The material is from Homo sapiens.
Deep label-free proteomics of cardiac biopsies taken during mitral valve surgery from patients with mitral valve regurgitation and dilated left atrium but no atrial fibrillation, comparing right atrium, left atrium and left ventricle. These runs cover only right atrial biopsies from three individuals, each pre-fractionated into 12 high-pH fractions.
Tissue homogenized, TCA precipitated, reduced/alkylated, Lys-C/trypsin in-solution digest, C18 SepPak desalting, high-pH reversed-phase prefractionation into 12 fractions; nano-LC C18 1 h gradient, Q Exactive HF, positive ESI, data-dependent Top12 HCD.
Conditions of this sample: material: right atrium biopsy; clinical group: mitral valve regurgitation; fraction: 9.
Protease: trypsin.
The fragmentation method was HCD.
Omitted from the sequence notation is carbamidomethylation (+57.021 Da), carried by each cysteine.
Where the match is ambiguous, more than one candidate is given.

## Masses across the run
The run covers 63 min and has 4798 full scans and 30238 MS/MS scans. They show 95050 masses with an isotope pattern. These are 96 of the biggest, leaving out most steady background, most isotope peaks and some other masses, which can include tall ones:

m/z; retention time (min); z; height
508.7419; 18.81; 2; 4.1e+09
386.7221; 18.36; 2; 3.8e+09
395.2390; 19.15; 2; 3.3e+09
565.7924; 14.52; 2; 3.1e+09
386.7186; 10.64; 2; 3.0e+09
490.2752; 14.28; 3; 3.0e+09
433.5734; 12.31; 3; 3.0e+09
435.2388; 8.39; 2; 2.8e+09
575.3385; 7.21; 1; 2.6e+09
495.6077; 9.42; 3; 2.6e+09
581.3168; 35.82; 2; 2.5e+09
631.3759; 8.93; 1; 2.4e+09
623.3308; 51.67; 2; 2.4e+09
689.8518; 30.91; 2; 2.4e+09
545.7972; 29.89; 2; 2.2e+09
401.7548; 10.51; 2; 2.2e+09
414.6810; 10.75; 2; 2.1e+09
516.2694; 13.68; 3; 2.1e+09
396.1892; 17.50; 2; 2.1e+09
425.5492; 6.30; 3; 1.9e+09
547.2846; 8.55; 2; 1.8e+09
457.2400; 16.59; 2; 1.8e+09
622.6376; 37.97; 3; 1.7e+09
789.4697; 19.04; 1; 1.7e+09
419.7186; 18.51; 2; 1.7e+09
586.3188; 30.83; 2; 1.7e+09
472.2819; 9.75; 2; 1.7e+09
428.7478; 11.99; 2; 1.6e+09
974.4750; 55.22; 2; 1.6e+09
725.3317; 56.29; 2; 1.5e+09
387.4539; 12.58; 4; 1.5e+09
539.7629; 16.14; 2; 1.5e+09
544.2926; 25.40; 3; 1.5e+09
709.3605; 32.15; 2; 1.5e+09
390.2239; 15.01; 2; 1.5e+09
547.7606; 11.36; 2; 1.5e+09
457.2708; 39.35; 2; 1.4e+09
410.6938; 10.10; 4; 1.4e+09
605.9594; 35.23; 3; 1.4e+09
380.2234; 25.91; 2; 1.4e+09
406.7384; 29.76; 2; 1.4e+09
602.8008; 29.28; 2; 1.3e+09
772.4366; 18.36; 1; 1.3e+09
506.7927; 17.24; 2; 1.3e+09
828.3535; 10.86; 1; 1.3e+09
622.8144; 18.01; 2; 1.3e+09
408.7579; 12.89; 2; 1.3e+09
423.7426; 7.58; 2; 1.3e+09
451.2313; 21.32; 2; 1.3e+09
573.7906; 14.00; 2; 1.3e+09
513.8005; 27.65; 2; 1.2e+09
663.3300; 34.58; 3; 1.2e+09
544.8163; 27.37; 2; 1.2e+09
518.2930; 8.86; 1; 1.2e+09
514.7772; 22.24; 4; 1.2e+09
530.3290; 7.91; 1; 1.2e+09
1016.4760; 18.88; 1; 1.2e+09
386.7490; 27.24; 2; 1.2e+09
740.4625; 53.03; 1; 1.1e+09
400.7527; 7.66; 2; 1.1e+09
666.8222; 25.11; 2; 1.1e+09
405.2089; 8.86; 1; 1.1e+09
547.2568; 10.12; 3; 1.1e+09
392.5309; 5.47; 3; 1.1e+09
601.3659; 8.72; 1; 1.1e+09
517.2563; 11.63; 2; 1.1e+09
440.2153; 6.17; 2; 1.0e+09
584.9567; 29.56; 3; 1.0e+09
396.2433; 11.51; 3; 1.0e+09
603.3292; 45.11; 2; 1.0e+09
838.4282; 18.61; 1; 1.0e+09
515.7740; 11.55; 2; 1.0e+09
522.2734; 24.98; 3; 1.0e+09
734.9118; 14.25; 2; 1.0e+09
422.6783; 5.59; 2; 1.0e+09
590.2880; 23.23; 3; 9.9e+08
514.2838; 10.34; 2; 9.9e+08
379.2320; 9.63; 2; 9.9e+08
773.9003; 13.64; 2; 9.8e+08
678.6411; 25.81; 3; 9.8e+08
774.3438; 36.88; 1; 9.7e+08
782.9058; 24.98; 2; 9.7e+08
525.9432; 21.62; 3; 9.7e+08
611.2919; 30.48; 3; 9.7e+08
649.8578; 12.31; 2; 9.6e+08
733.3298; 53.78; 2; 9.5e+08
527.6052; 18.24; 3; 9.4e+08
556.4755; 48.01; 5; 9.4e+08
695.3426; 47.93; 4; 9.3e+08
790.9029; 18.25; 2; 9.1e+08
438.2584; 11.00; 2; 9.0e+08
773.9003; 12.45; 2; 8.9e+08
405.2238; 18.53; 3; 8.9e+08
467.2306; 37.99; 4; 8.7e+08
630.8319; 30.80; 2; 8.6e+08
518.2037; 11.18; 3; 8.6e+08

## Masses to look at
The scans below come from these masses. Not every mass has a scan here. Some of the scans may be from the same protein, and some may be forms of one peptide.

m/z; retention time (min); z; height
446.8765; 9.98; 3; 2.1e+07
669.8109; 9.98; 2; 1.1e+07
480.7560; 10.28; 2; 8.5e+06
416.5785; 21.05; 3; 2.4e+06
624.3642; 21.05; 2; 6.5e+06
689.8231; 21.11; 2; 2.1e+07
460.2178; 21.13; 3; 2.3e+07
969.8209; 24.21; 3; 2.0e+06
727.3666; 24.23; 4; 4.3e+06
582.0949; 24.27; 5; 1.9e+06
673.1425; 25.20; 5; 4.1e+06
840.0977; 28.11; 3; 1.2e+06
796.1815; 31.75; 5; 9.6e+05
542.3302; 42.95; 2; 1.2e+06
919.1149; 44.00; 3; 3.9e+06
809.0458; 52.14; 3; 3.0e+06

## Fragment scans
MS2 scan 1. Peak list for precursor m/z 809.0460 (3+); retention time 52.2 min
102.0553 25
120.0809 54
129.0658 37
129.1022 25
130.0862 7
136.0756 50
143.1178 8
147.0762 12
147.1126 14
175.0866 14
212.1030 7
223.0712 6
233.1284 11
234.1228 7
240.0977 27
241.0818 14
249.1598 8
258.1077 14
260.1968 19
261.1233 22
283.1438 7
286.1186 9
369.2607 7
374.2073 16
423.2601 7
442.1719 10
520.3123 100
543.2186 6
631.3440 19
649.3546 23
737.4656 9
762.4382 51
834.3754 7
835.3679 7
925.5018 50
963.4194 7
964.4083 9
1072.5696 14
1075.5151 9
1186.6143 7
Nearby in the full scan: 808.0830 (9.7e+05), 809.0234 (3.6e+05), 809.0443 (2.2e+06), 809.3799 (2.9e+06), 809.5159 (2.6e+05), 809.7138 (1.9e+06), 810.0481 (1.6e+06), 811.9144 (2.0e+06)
Fragment ions: 147.1126 y1 | 260.1968 y2 | 423.2601 y3 | 520.3123 y4 | 649.3546 y5 | 762.4382 y6 | 925.5018 y7 | 1072.5696 y8 | 1186.6143 y9 | 258.1077 b2 | 129.1022 y1-H2O | 130.0862 y1-NH3 | 631.3440 y5-H2O | 1075.5151 y16-H2O²⁺ | 240.0977 b2-H2O | 241.0818 b2-NH3 | 442.1719 b3-H2O | 543.2186 b4-H2O | 834.3754 b6-H2O | 835.3679 b6-NH3 | 963.4194 b7-H2O | 964.4083 b7-NH3 | 102.0553 a1 | 233.1284 int PY-CO | 261.1233 int PY | 374.2073 int PYL | 120.0809 F immonium | 136.0756 Y immonium
Proposed peptide: EQW[+15.9949]TKYEEENFYLEPYLK
Probability: 0.75
Other candidates: other [0.25]
Protein: Cytochrome b-c1 complex subunit 7 (UQCRB, P14927), if the peptide is right

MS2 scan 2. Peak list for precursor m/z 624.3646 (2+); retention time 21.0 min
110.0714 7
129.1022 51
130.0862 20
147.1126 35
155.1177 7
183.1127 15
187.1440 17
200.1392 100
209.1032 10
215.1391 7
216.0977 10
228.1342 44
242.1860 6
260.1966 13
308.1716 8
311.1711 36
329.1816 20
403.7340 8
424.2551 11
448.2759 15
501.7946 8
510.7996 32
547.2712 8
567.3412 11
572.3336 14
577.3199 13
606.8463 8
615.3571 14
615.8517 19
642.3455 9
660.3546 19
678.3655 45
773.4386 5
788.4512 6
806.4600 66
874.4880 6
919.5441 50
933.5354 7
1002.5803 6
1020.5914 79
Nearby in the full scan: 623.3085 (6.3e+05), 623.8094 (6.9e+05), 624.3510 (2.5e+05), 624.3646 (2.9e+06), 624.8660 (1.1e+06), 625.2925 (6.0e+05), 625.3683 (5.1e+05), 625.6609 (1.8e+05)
Fragment ions: 147.1126 y1 | 260.1966 y2 | 448.2759 y4 | 577.3199 y5 | 678.3655 y6 | 806.4600 y7 | 403.7340 y7²⁺ | 919.5441 y8 | 1020.5914 y9 | 510.7996 y9²⁺ | 567.3412 y10²⁺ | 228.1342 b2 | 329.1816 b3 | 129.1022 y1-H2O | 130.0862 y1-NH3 | 242.1860 y2-H2O | 660.3546 y6-H2O | 788.4512 y7-H2O | 1002.5803 y9-H2O | 501.7946 y9-H2O²⁺ | 311.1711 b3-H2O | 424.2551 b4-H2O | 200.1392 a2 | 615.3571 prec-H2O²⁺ | 615.8517 prec-NH3²⁺ | 187.1440 int LT-CO | 215.1391 int LT
Proposed peptide: NLTIKTESTLK
Probability: 0.99
Protein: Fatty acid-binding protein 5 (FABP5, Q01469) (or a close relative)

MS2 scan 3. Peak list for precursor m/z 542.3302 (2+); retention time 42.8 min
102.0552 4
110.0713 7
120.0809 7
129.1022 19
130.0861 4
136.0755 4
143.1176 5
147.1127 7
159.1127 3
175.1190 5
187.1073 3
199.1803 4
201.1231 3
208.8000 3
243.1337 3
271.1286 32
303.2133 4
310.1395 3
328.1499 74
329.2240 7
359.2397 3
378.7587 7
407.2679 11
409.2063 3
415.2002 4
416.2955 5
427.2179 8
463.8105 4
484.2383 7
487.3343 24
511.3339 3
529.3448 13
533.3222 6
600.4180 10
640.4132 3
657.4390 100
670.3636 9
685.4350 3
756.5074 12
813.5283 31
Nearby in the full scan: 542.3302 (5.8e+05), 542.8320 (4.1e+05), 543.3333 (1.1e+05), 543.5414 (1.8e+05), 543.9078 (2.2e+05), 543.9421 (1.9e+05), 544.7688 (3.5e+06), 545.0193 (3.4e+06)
Fragment ions: 147.1127 y1 | 303.2133 y2 | 416.2955 y3 | 487.3343 y4 | 600.4180 y5 | 657.4390 y6 | 329.2240 y6²⁺ | 756.5074 y7 | 378.7587 y7²⁺ | 813.5283 y8 | 407.2679 y8²⁺ | 463.8105 y9²⁺ | 271.1286 b2 | 328.1499 b3 | 427.2179 b4 | 484.2383 b5 | 129.1022 y1-H2O | 130.0861 y1-NH3 | 640.4132 y6-NH3 | 310.1395 b3-H2O | 409.2063 b4-H2O | 243.1337 a2 | 533.3222 prec-H2O²⁺ | 102.0552 E immonium
Proposed peptide: [+27.9949]-ELGVGIALRK
Probability: 0.90
Protein: Fatty acid-binding protein 5 (FABP5, Q01469)

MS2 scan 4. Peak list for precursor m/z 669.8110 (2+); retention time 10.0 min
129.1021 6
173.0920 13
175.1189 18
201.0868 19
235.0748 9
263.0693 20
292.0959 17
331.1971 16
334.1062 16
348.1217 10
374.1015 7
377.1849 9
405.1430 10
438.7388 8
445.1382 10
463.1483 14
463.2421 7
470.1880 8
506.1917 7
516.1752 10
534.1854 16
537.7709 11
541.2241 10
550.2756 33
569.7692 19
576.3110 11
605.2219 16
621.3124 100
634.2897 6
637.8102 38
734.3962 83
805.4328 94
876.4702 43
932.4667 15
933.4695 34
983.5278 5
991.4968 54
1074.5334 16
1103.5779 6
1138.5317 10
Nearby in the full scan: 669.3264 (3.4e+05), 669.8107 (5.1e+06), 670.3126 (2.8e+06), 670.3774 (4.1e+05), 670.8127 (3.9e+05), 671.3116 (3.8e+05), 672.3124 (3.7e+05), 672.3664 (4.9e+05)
Fragment ions: 175.1189 y1 | 463.2421 y3 | 550.2756 y4 | 621.3124 y5 | 734.3962 y6 | 805.4328 y7 | 876.4702 y8 | 438.7388 y8²⁺ | 991.4968 y9 | 1138.5317 y10 | 569.7692 y10²⁺ | 634.2897 y11²⁺ | 201.0868 b2 | 348.1217 b3 | 463.1483 b4 | 534.1854 b5 | 605.2219 b6 | 1074.5334 y10-CH4SO | 537.7709 y10-CH4SO²⁺ | 445.1382 b4-H2O | 470.1880 b5-CH4SO | 516.1752 b5-H2O | 541.2241 b6-CH4SO | 173.0920 a2 | 506.1917 a5 | 637.8102 prec-CH4SO²⁺ | 235.0748 int M[+15.9949]D-CO | 263.0693 int M[+15.9949]D | 334.1062 int M[+15.9949]DA | 405.1430 int M[+15.9949]DAA
Proposed peptide: AEM[+15.9949]DAAIASCKR
Probability: 0.99
Protein: Methylmalonate-semialdehyde/malonate-semialdehyde dehydrogenase [acylating], mitochondrial (ALDH6A1, Q02252)

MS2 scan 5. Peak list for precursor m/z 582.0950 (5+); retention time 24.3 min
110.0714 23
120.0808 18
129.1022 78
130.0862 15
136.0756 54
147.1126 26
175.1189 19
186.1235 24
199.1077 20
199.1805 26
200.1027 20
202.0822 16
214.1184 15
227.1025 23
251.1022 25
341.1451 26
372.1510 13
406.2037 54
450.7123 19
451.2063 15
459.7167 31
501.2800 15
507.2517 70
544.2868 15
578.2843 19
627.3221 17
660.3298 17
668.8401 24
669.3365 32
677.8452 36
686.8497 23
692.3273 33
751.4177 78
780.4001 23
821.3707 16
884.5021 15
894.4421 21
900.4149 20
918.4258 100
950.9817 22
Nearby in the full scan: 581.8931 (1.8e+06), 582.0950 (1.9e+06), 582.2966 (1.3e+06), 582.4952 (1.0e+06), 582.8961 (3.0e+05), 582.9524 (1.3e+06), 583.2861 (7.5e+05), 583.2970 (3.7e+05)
Fragment ions: 175.1189 y1 | 406.2037 y4 | 507.2517 y5 | 578.2843 y6 | 692.3273 y7 | 821.3707 y8 | 918.4258 y9 | 459.7167 y9²⁺ | 544.2868 b10²⁺ | 686.8497 b13²⁺ | 900.4149 y9-H2O | 450.7123 y9-H2O²⁺ | 451.2063 y9-NH3²⁺ | 120.0808 b2-H2O²⁺ | 627.3221 b12-H2O²⁺ | 677.8452 b13-H2O²⁺ | 199.1077 int PE-CO | 202.0822 int SN | 227.1025 int PE | 341.1451 int PEN | 110.0714 H immonium
Proposed peptide: QKTHVHIGEGPSTISNSTIPENATSSGR with an M+1 precursor
Probability: 0.90
Protein: TBC1 domain family member 4 (TBC1D4, O60343)

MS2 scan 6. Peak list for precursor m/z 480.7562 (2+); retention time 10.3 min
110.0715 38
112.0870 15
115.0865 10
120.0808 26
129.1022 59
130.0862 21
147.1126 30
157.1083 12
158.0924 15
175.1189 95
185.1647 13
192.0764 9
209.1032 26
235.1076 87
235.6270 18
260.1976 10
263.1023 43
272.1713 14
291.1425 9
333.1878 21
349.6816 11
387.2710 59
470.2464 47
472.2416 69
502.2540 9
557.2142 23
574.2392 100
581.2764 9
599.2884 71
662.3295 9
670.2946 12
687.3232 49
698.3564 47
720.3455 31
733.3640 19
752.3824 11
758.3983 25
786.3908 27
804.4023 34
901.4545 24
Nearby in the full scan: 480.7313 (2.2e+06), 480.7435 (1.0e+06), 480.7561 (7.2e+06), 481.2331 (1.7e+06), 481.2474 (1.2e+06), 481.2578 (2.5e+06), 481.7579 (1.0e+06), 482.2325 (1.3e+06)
Fragment ions: 175.1189 y1 | 387.2710 y3 | 662.3295 y5 | 733.3640 y6 | 804.4023 y7 | 574.2392 b5 | 687.3232 b6 | 786.3908 b7 | 157.1083 y1-H2O | 158.0924 y1-NH3 | 557.2142 b5-NH3 | 670.2946 b6-NH3 | 758.3983 a7 | 472.2416 prec-NH3²⁺ | 112.0870 R-NH3 immonium
Proposed peptide: RAACDLVR
Probability: 0.99
Protein: Exportin-2 (CSE1L, P55060)

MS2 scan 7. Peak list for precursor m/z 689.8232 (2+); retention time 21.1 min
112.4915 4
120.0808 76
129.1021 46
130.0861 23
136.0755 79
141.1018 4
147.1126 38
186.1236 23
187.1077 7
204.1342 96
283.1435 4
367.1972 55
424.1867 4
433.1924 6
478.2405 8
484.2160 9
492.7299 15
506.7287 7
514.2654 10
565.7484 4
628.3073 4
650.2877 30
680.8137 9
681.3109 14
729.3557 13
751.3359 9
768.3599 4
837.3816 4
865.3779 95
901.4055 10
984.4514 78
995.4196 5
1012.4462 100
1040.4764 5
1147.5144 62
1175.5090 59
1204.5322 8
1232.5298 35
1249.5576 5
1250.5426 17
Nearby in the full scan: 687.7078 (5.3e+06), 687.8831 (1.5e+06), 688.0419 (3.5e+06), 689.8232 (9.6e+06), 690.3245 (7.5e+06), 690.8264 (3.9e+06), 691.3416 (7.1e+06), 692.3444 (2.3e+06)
Fragment ions: 147.1126 y1 | 204.1342 y2 | 367.1972 y3 | 514.2654 y4 | 628.3073 y5 | 729.3557 y6 | 901.4055 y8 | 478.2405 b4 | 650.2877 b6 | 751.3359 b7 | 865.3779 b8 | 433.1924 b8²⁺ | 1012.4462 b9 | 506.7287 b9²⁺ | 1175.5090 b10 | 1232.5298 b11 | 129.1021 y1-H2O | 130.0861 y1-NH3 | 186.1236 y2-H2O | 187.1077 y2-NH3 | 1040.4764 y9-NH3 | 424.1867 b8-H2O²⁺ | 995.4196 b9-NH3 | 837.3816 a8 | 984.4514 a9 | 1147.5144 a10 | 1204.5322 a11 | 680.8137 prec-H2O²⁺ | 681.3109 prec-NH3²⁺ | 120.0808 F immonium | 136.0755 Y immonium
Proposed peptide: SSFRGDTNFYGK
Probability: 0.99
Protein: Methylmalonate-semialdehyde/malonate-semialdehyde dehydrogenase [acylating], mitochondrial (ALDH6A1, Q02252)

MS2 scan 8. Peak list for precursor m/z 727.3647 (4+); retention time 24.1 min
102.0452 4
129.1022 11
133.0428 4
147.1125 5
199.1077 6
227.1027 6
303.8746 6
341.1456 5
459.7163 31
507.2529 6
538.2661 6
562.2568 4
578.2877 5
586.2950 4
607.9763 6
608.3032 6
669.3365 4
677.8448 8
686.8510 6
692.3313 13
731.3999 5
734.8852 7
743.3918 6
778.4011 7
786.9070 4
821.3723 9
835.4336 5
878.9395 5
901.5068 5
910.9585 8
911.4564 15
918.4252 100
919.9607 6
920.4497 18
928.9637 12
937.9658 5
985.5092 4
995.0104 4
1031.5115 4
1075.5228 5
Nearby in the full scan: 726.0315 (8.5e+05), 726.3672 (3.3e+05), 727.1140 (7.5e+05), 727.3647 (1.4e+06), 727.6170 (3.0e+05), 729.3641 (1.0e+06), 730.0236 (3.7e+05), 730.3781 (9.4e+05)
Fragment ions: 507.2529 y5 | 578.2877 y6 | 692.3313 y7 | 821.3723 y8 | 918.4252 y9 | 459.7163 y9²⁺ | 1031.5115 y10 | 731.3999 b6 | 901.5068 b8 | 686.8510 b13²⁺ | 743.3918 b14²⁺ | 786.9070 b15²⁺ | 937.9658 b18²⁺ | 677.8448 b13-H2O²⁺ | 734.8852 b14-NH3²⁺ | 778.4011 b15-NH3²⁺ | 878.9395 b17-NH3²⁺ | 928.9637 b18-H2O²⁺ | 985.5092 b19-H2O²⁺ | 199.1077 int PE-CO | 227.1027 int PE | 341.1456 int PEN
Proposed peptide: QKTHVHIGEGPSTISNSTIPENATSSGR with an M+1 precursor
Probability: 0.85
Other candidates: other [0.15]
Protein: TBC1 domain family member 4 (TBC1D4, O60343)

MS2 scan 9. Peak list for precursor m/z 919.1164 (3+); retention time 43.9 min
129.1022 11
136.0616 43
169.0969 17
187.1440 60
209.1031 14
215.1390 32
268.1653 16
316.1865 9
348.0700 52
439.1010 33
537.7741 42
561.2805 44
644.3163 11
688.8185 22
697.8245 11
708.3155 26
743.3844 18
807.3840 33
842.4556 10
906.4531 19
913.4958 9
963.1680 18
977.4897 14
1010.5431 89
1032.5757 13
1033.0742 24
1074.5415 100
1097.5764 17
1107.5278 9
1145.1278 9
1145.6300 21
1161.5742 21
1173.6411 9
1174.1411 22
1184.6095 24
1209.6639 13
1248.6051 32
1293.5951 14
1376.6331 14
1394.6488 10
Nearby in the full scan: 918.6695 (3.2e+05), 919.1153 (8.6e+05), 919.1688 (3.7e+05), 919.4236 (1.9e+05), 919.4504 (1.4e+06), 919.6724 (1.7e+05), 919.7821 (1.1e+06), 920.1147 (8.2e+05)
Fragment ions: 561.2805 y5 | 708.3155 y6 | 807.3840 y7 | 906.4531 y8 | 977.4897 y9 | 1074.5415 y10 | 537.7741 y10²⁺ | 1161.5742 y11 | 1248.6051 y12 | 215.1390 b2 | 316.1865 b3 | 1107.5278 b9 | 1293.5951 b11 | 1394.6488 b12 | 697.8245 b12²⁺ | 644.3163 y6-CH4SO | 743.3844 y7-CH4SO | 842.4556 y8-CH4SO | 913.4958 y9-CH4SO | 1010.5431 y10-CH4SO | 1097.5764 y11-CH4SO | 1184.6095 y12-CH4SO | 1376.6331 b12-H2O | 688.8185 b12-H2O²⁺ | 187.1440 a2 | 169.0969 int PA | 268.1653 int PAV
Proposed peptide: TITSQW[+3.9949]KEEDATLSSPAVVM[+15.9949]PTMGR
Probability: 0.80
Other candidates: other [0.20]
Protein: Methylmalonate-semialdehyde/malonate-semialdehyde dehydrogenase [acylating], mitochondrial (ALDH6A1, Q02252), if the peptide is right

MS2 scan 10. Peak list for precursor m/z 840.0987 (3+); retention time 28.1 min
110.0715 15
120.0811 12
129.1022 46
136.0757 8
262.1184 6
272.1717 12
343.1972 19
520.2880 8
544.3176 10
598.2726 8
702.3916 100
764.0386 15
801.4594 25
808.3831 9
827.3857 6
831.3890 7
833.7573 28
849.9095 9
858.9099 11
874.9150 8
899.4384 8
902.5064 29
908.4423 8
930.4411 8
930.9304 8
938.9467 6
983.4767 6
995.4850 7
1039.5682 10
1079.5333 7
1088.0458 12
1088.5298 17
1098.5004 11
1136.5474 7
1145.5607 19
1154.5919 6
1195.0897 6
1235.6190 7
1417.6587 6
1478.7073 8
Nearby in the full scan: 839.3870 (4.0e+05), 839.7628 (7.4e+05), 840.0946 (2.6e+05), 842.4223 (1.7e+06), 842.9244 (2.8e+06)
Fragment ions: 272.1717 y2 | 702.3916 y6 | 801.4594 y7 | 902.5064 y8 | 1039.5682 y9 | 520.2880 y9²⁺ | 1154.5919 y10 | 831.3890 y14²⁺ | 874.9150 y15²⁺ | 938.9467 y16²⁺ | 995.4850 y17²⁺ | 1088.0458 y19²⁺ | 1145.5607 y20²⁺ | 764.0386 y20³⁺ | 1195.0897 y21²⁺ | 343.1972 b3 | 1235.6190 b11 | 1478.7073 b13 | 808.3831 b14²⁺ | 858.9099 b15²⁺ | 908.4423 b16²⁺ | 930.4411 y16-NH3²⁺ | 1079.5333 y19-NH3²⁺ | 1136.5474 y20-H2O²⁺ | 849.9095 b15-H2O²⁺ | 899.4384 b16-H2O²⁺ | 983.4767 b18-H2O²⁺ | 833.7573 prec-H2O³⁺ | 110.0715 H immonium | 136.0757 Y immonium
Proposed peptide: KVN[+0.9840]GKIQSTYDQDHTVPAYVPR with an M+1 precursor
Probability: 0.90
Protein: Target of Nesh-SH3 (ABI3BP, Q7Z7G0)

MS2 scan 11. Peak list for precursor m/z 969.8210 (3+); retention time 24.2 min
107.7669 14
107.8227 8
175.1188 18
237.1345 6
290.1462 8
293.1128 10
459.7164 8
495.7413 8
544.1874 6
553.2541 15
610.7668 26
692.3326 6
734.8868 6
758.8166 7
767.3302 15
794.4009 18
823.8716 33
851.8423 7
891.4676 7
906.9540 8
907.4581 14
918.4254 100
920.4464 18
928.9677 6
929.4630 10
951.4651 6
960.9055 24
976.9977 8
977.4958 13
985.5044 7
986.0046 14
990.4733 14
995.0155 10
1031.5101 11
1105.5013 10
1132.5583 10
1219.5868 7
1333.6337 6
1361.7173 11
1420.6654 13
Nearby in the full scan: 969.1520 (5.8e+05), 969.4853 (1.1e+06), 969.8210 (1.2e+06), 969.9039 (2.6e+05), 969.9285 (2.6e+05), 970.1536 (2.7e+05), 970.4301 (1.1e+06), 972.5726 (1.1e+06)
Fragment ions: 175.1188 y1 | 692.3326 y7 | 918.4254 y9 | 459.7164 y9²⁺ | 1031.5101 y10 | 1132.5583 y11 | 1219.5868 y12 | 1333.6337 y13 | 1420.6654 y14 | 734.8868 b14-NH3²⁺ | 928.9677 b18-H2O²⁺ | 929.4630 b18-NH3²⁺ | 985.5044 b19-H2O²⁺ | 986.0046 b19-NH3²⁺ | 237.1345 int HV
Proposed peptide: QKTHVHIGEGPSTISNSTIPENATSSGR with an M+2 precursor
Probability: 0.90
Protein: TBC1 domain family member 4 (TBC1D4, O60343)

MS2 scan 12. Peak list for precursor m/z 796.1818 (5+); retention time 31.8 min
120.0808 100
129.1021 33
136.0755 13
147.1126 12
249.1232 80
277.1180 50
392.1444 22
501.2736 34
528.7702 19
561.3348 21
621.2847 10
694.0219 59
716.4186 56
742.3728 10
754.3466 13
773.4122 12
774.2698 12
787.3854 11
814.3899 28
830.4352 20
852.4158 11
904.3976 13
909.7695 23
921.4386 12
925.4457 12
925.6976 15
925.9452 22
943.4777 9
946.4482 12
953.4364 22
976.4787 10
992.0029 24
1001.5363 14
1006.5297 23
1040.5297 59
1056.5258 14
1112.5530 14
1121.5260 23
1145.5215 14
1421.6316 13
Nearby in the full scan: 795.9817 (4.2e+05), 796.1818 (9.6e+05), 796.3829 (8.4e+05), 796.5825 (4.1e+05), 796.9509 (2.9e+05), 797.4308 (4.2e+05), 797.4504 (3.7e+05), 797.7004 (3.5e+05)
Fragment ions: 147.1126 y1 | 561.3348 y5 | 773.4122 y7 | 830.4352 y8 | 1056.5258 y10 | 528.7702 y10²⁺ | 943.4777 y18²⁺ | 992.0029 y19²⁺ | 1040.5297 y20²⁺ | 694.0219 y20³⁺ | 1112.5530 y22²⁺ | 814.3899 y24³⁺ | 277.1180 b2 | 392.1444 b3 | 953.4364 b7 | 1121.5260 b9 | 1421.6316 b12 | 129.1021 y1-H2O | 249.1232 a2 | 925.4457 a7 | 120.0808 F immonium | 136.0755 Y immonium
Proposed peptide: FEDYLREPAQGDLGCGSPPHRPPAPSSPEGPDTGQKK with an M+2 precursor
Probability: 0.90
Protein: Isoform 2 of Oxidation resistance protein 1 (OXR1, Q8N573-2)

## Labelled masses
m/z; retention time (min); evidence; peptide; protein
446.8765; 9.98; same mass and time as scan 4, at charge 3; AEM[+15.9949]DAAIASCKR; ALDH6A1
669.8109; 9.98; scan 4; AEM[+15.9949]DAAIASCKR; ALDH6A1
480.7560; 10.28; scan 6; RAACDLVR; CSE1L
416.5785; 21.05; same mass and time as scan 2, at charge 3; NLTIKTESTLK; FABP5 (or a close relative)
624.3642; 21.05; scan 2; NLTIKTESTLK; FABP5 (or a close relative)
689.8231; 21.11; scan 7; SSFRGDTNFYGK; ALDH6A1
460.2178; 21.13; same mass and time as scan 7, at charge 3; SSFRGDTNFYGK; ALDH6A1
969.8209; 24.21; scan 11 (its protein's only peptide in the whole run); QKTHVHIGEGPSTISNSTIPENATSSGR with an M+2 precursor; TBC1D4 (rests on one peptide)
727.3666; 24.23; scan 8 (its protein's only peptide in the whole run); QKTHVHIGEGPSTISNSTIPENATSSGR with an M+1 precursor; TBC1D4 (rests on one peptide)
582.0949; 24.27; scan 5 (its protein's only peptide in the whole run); QKTHVHIGEGPSTISNSTIPENATSSGR with an M+1 precursor; TBC1D4 (rests on one peptide)
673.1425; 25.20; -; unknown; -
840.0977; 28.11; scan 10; KVN[+0.9840]GKIQSTYDQDHTVPAYVPR with an M+1 precursor; ABI3BP
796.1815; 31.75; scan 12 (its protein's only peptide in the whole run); FEDYLREPAQGDLGCGSPPHRPPAPSSPEGPDTGQKK with an M+2 precursor; OXR1 (rests on one peptide)
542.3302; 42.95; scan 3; [+27.9949]-ELGVGIALRK; FABP5
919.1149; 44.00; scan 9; TITSQW[+3.9949]KEEDATLSSPAVVM[+15.9949]PTMGR (uncertain); ALDH6A1, if the peptide is right
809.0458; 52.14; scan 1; EQW[+15.9949]TKYEEENFYLEPYLK (uncertain); UQCRB, if the peptide is right

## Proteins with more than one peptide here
- Scans 2 and 3: 2 peptides of Fatty acid-binding protein 5 (FABP5, Q01469). These scans cover residues 25-34 and 51-61 of its 135 residues. 1 of the peptides could also come from a close relative.
- Scans 4 and 7: 2 peptides of Methylmalonate-semialdehyde/malonate-semialdehyde dehydrogenase [acylating], mitochondrial (ALDH6A1, Q02252). These scans cover residues 77-88 and 489-500 of its 535 residues. Scan 9 may belong here too.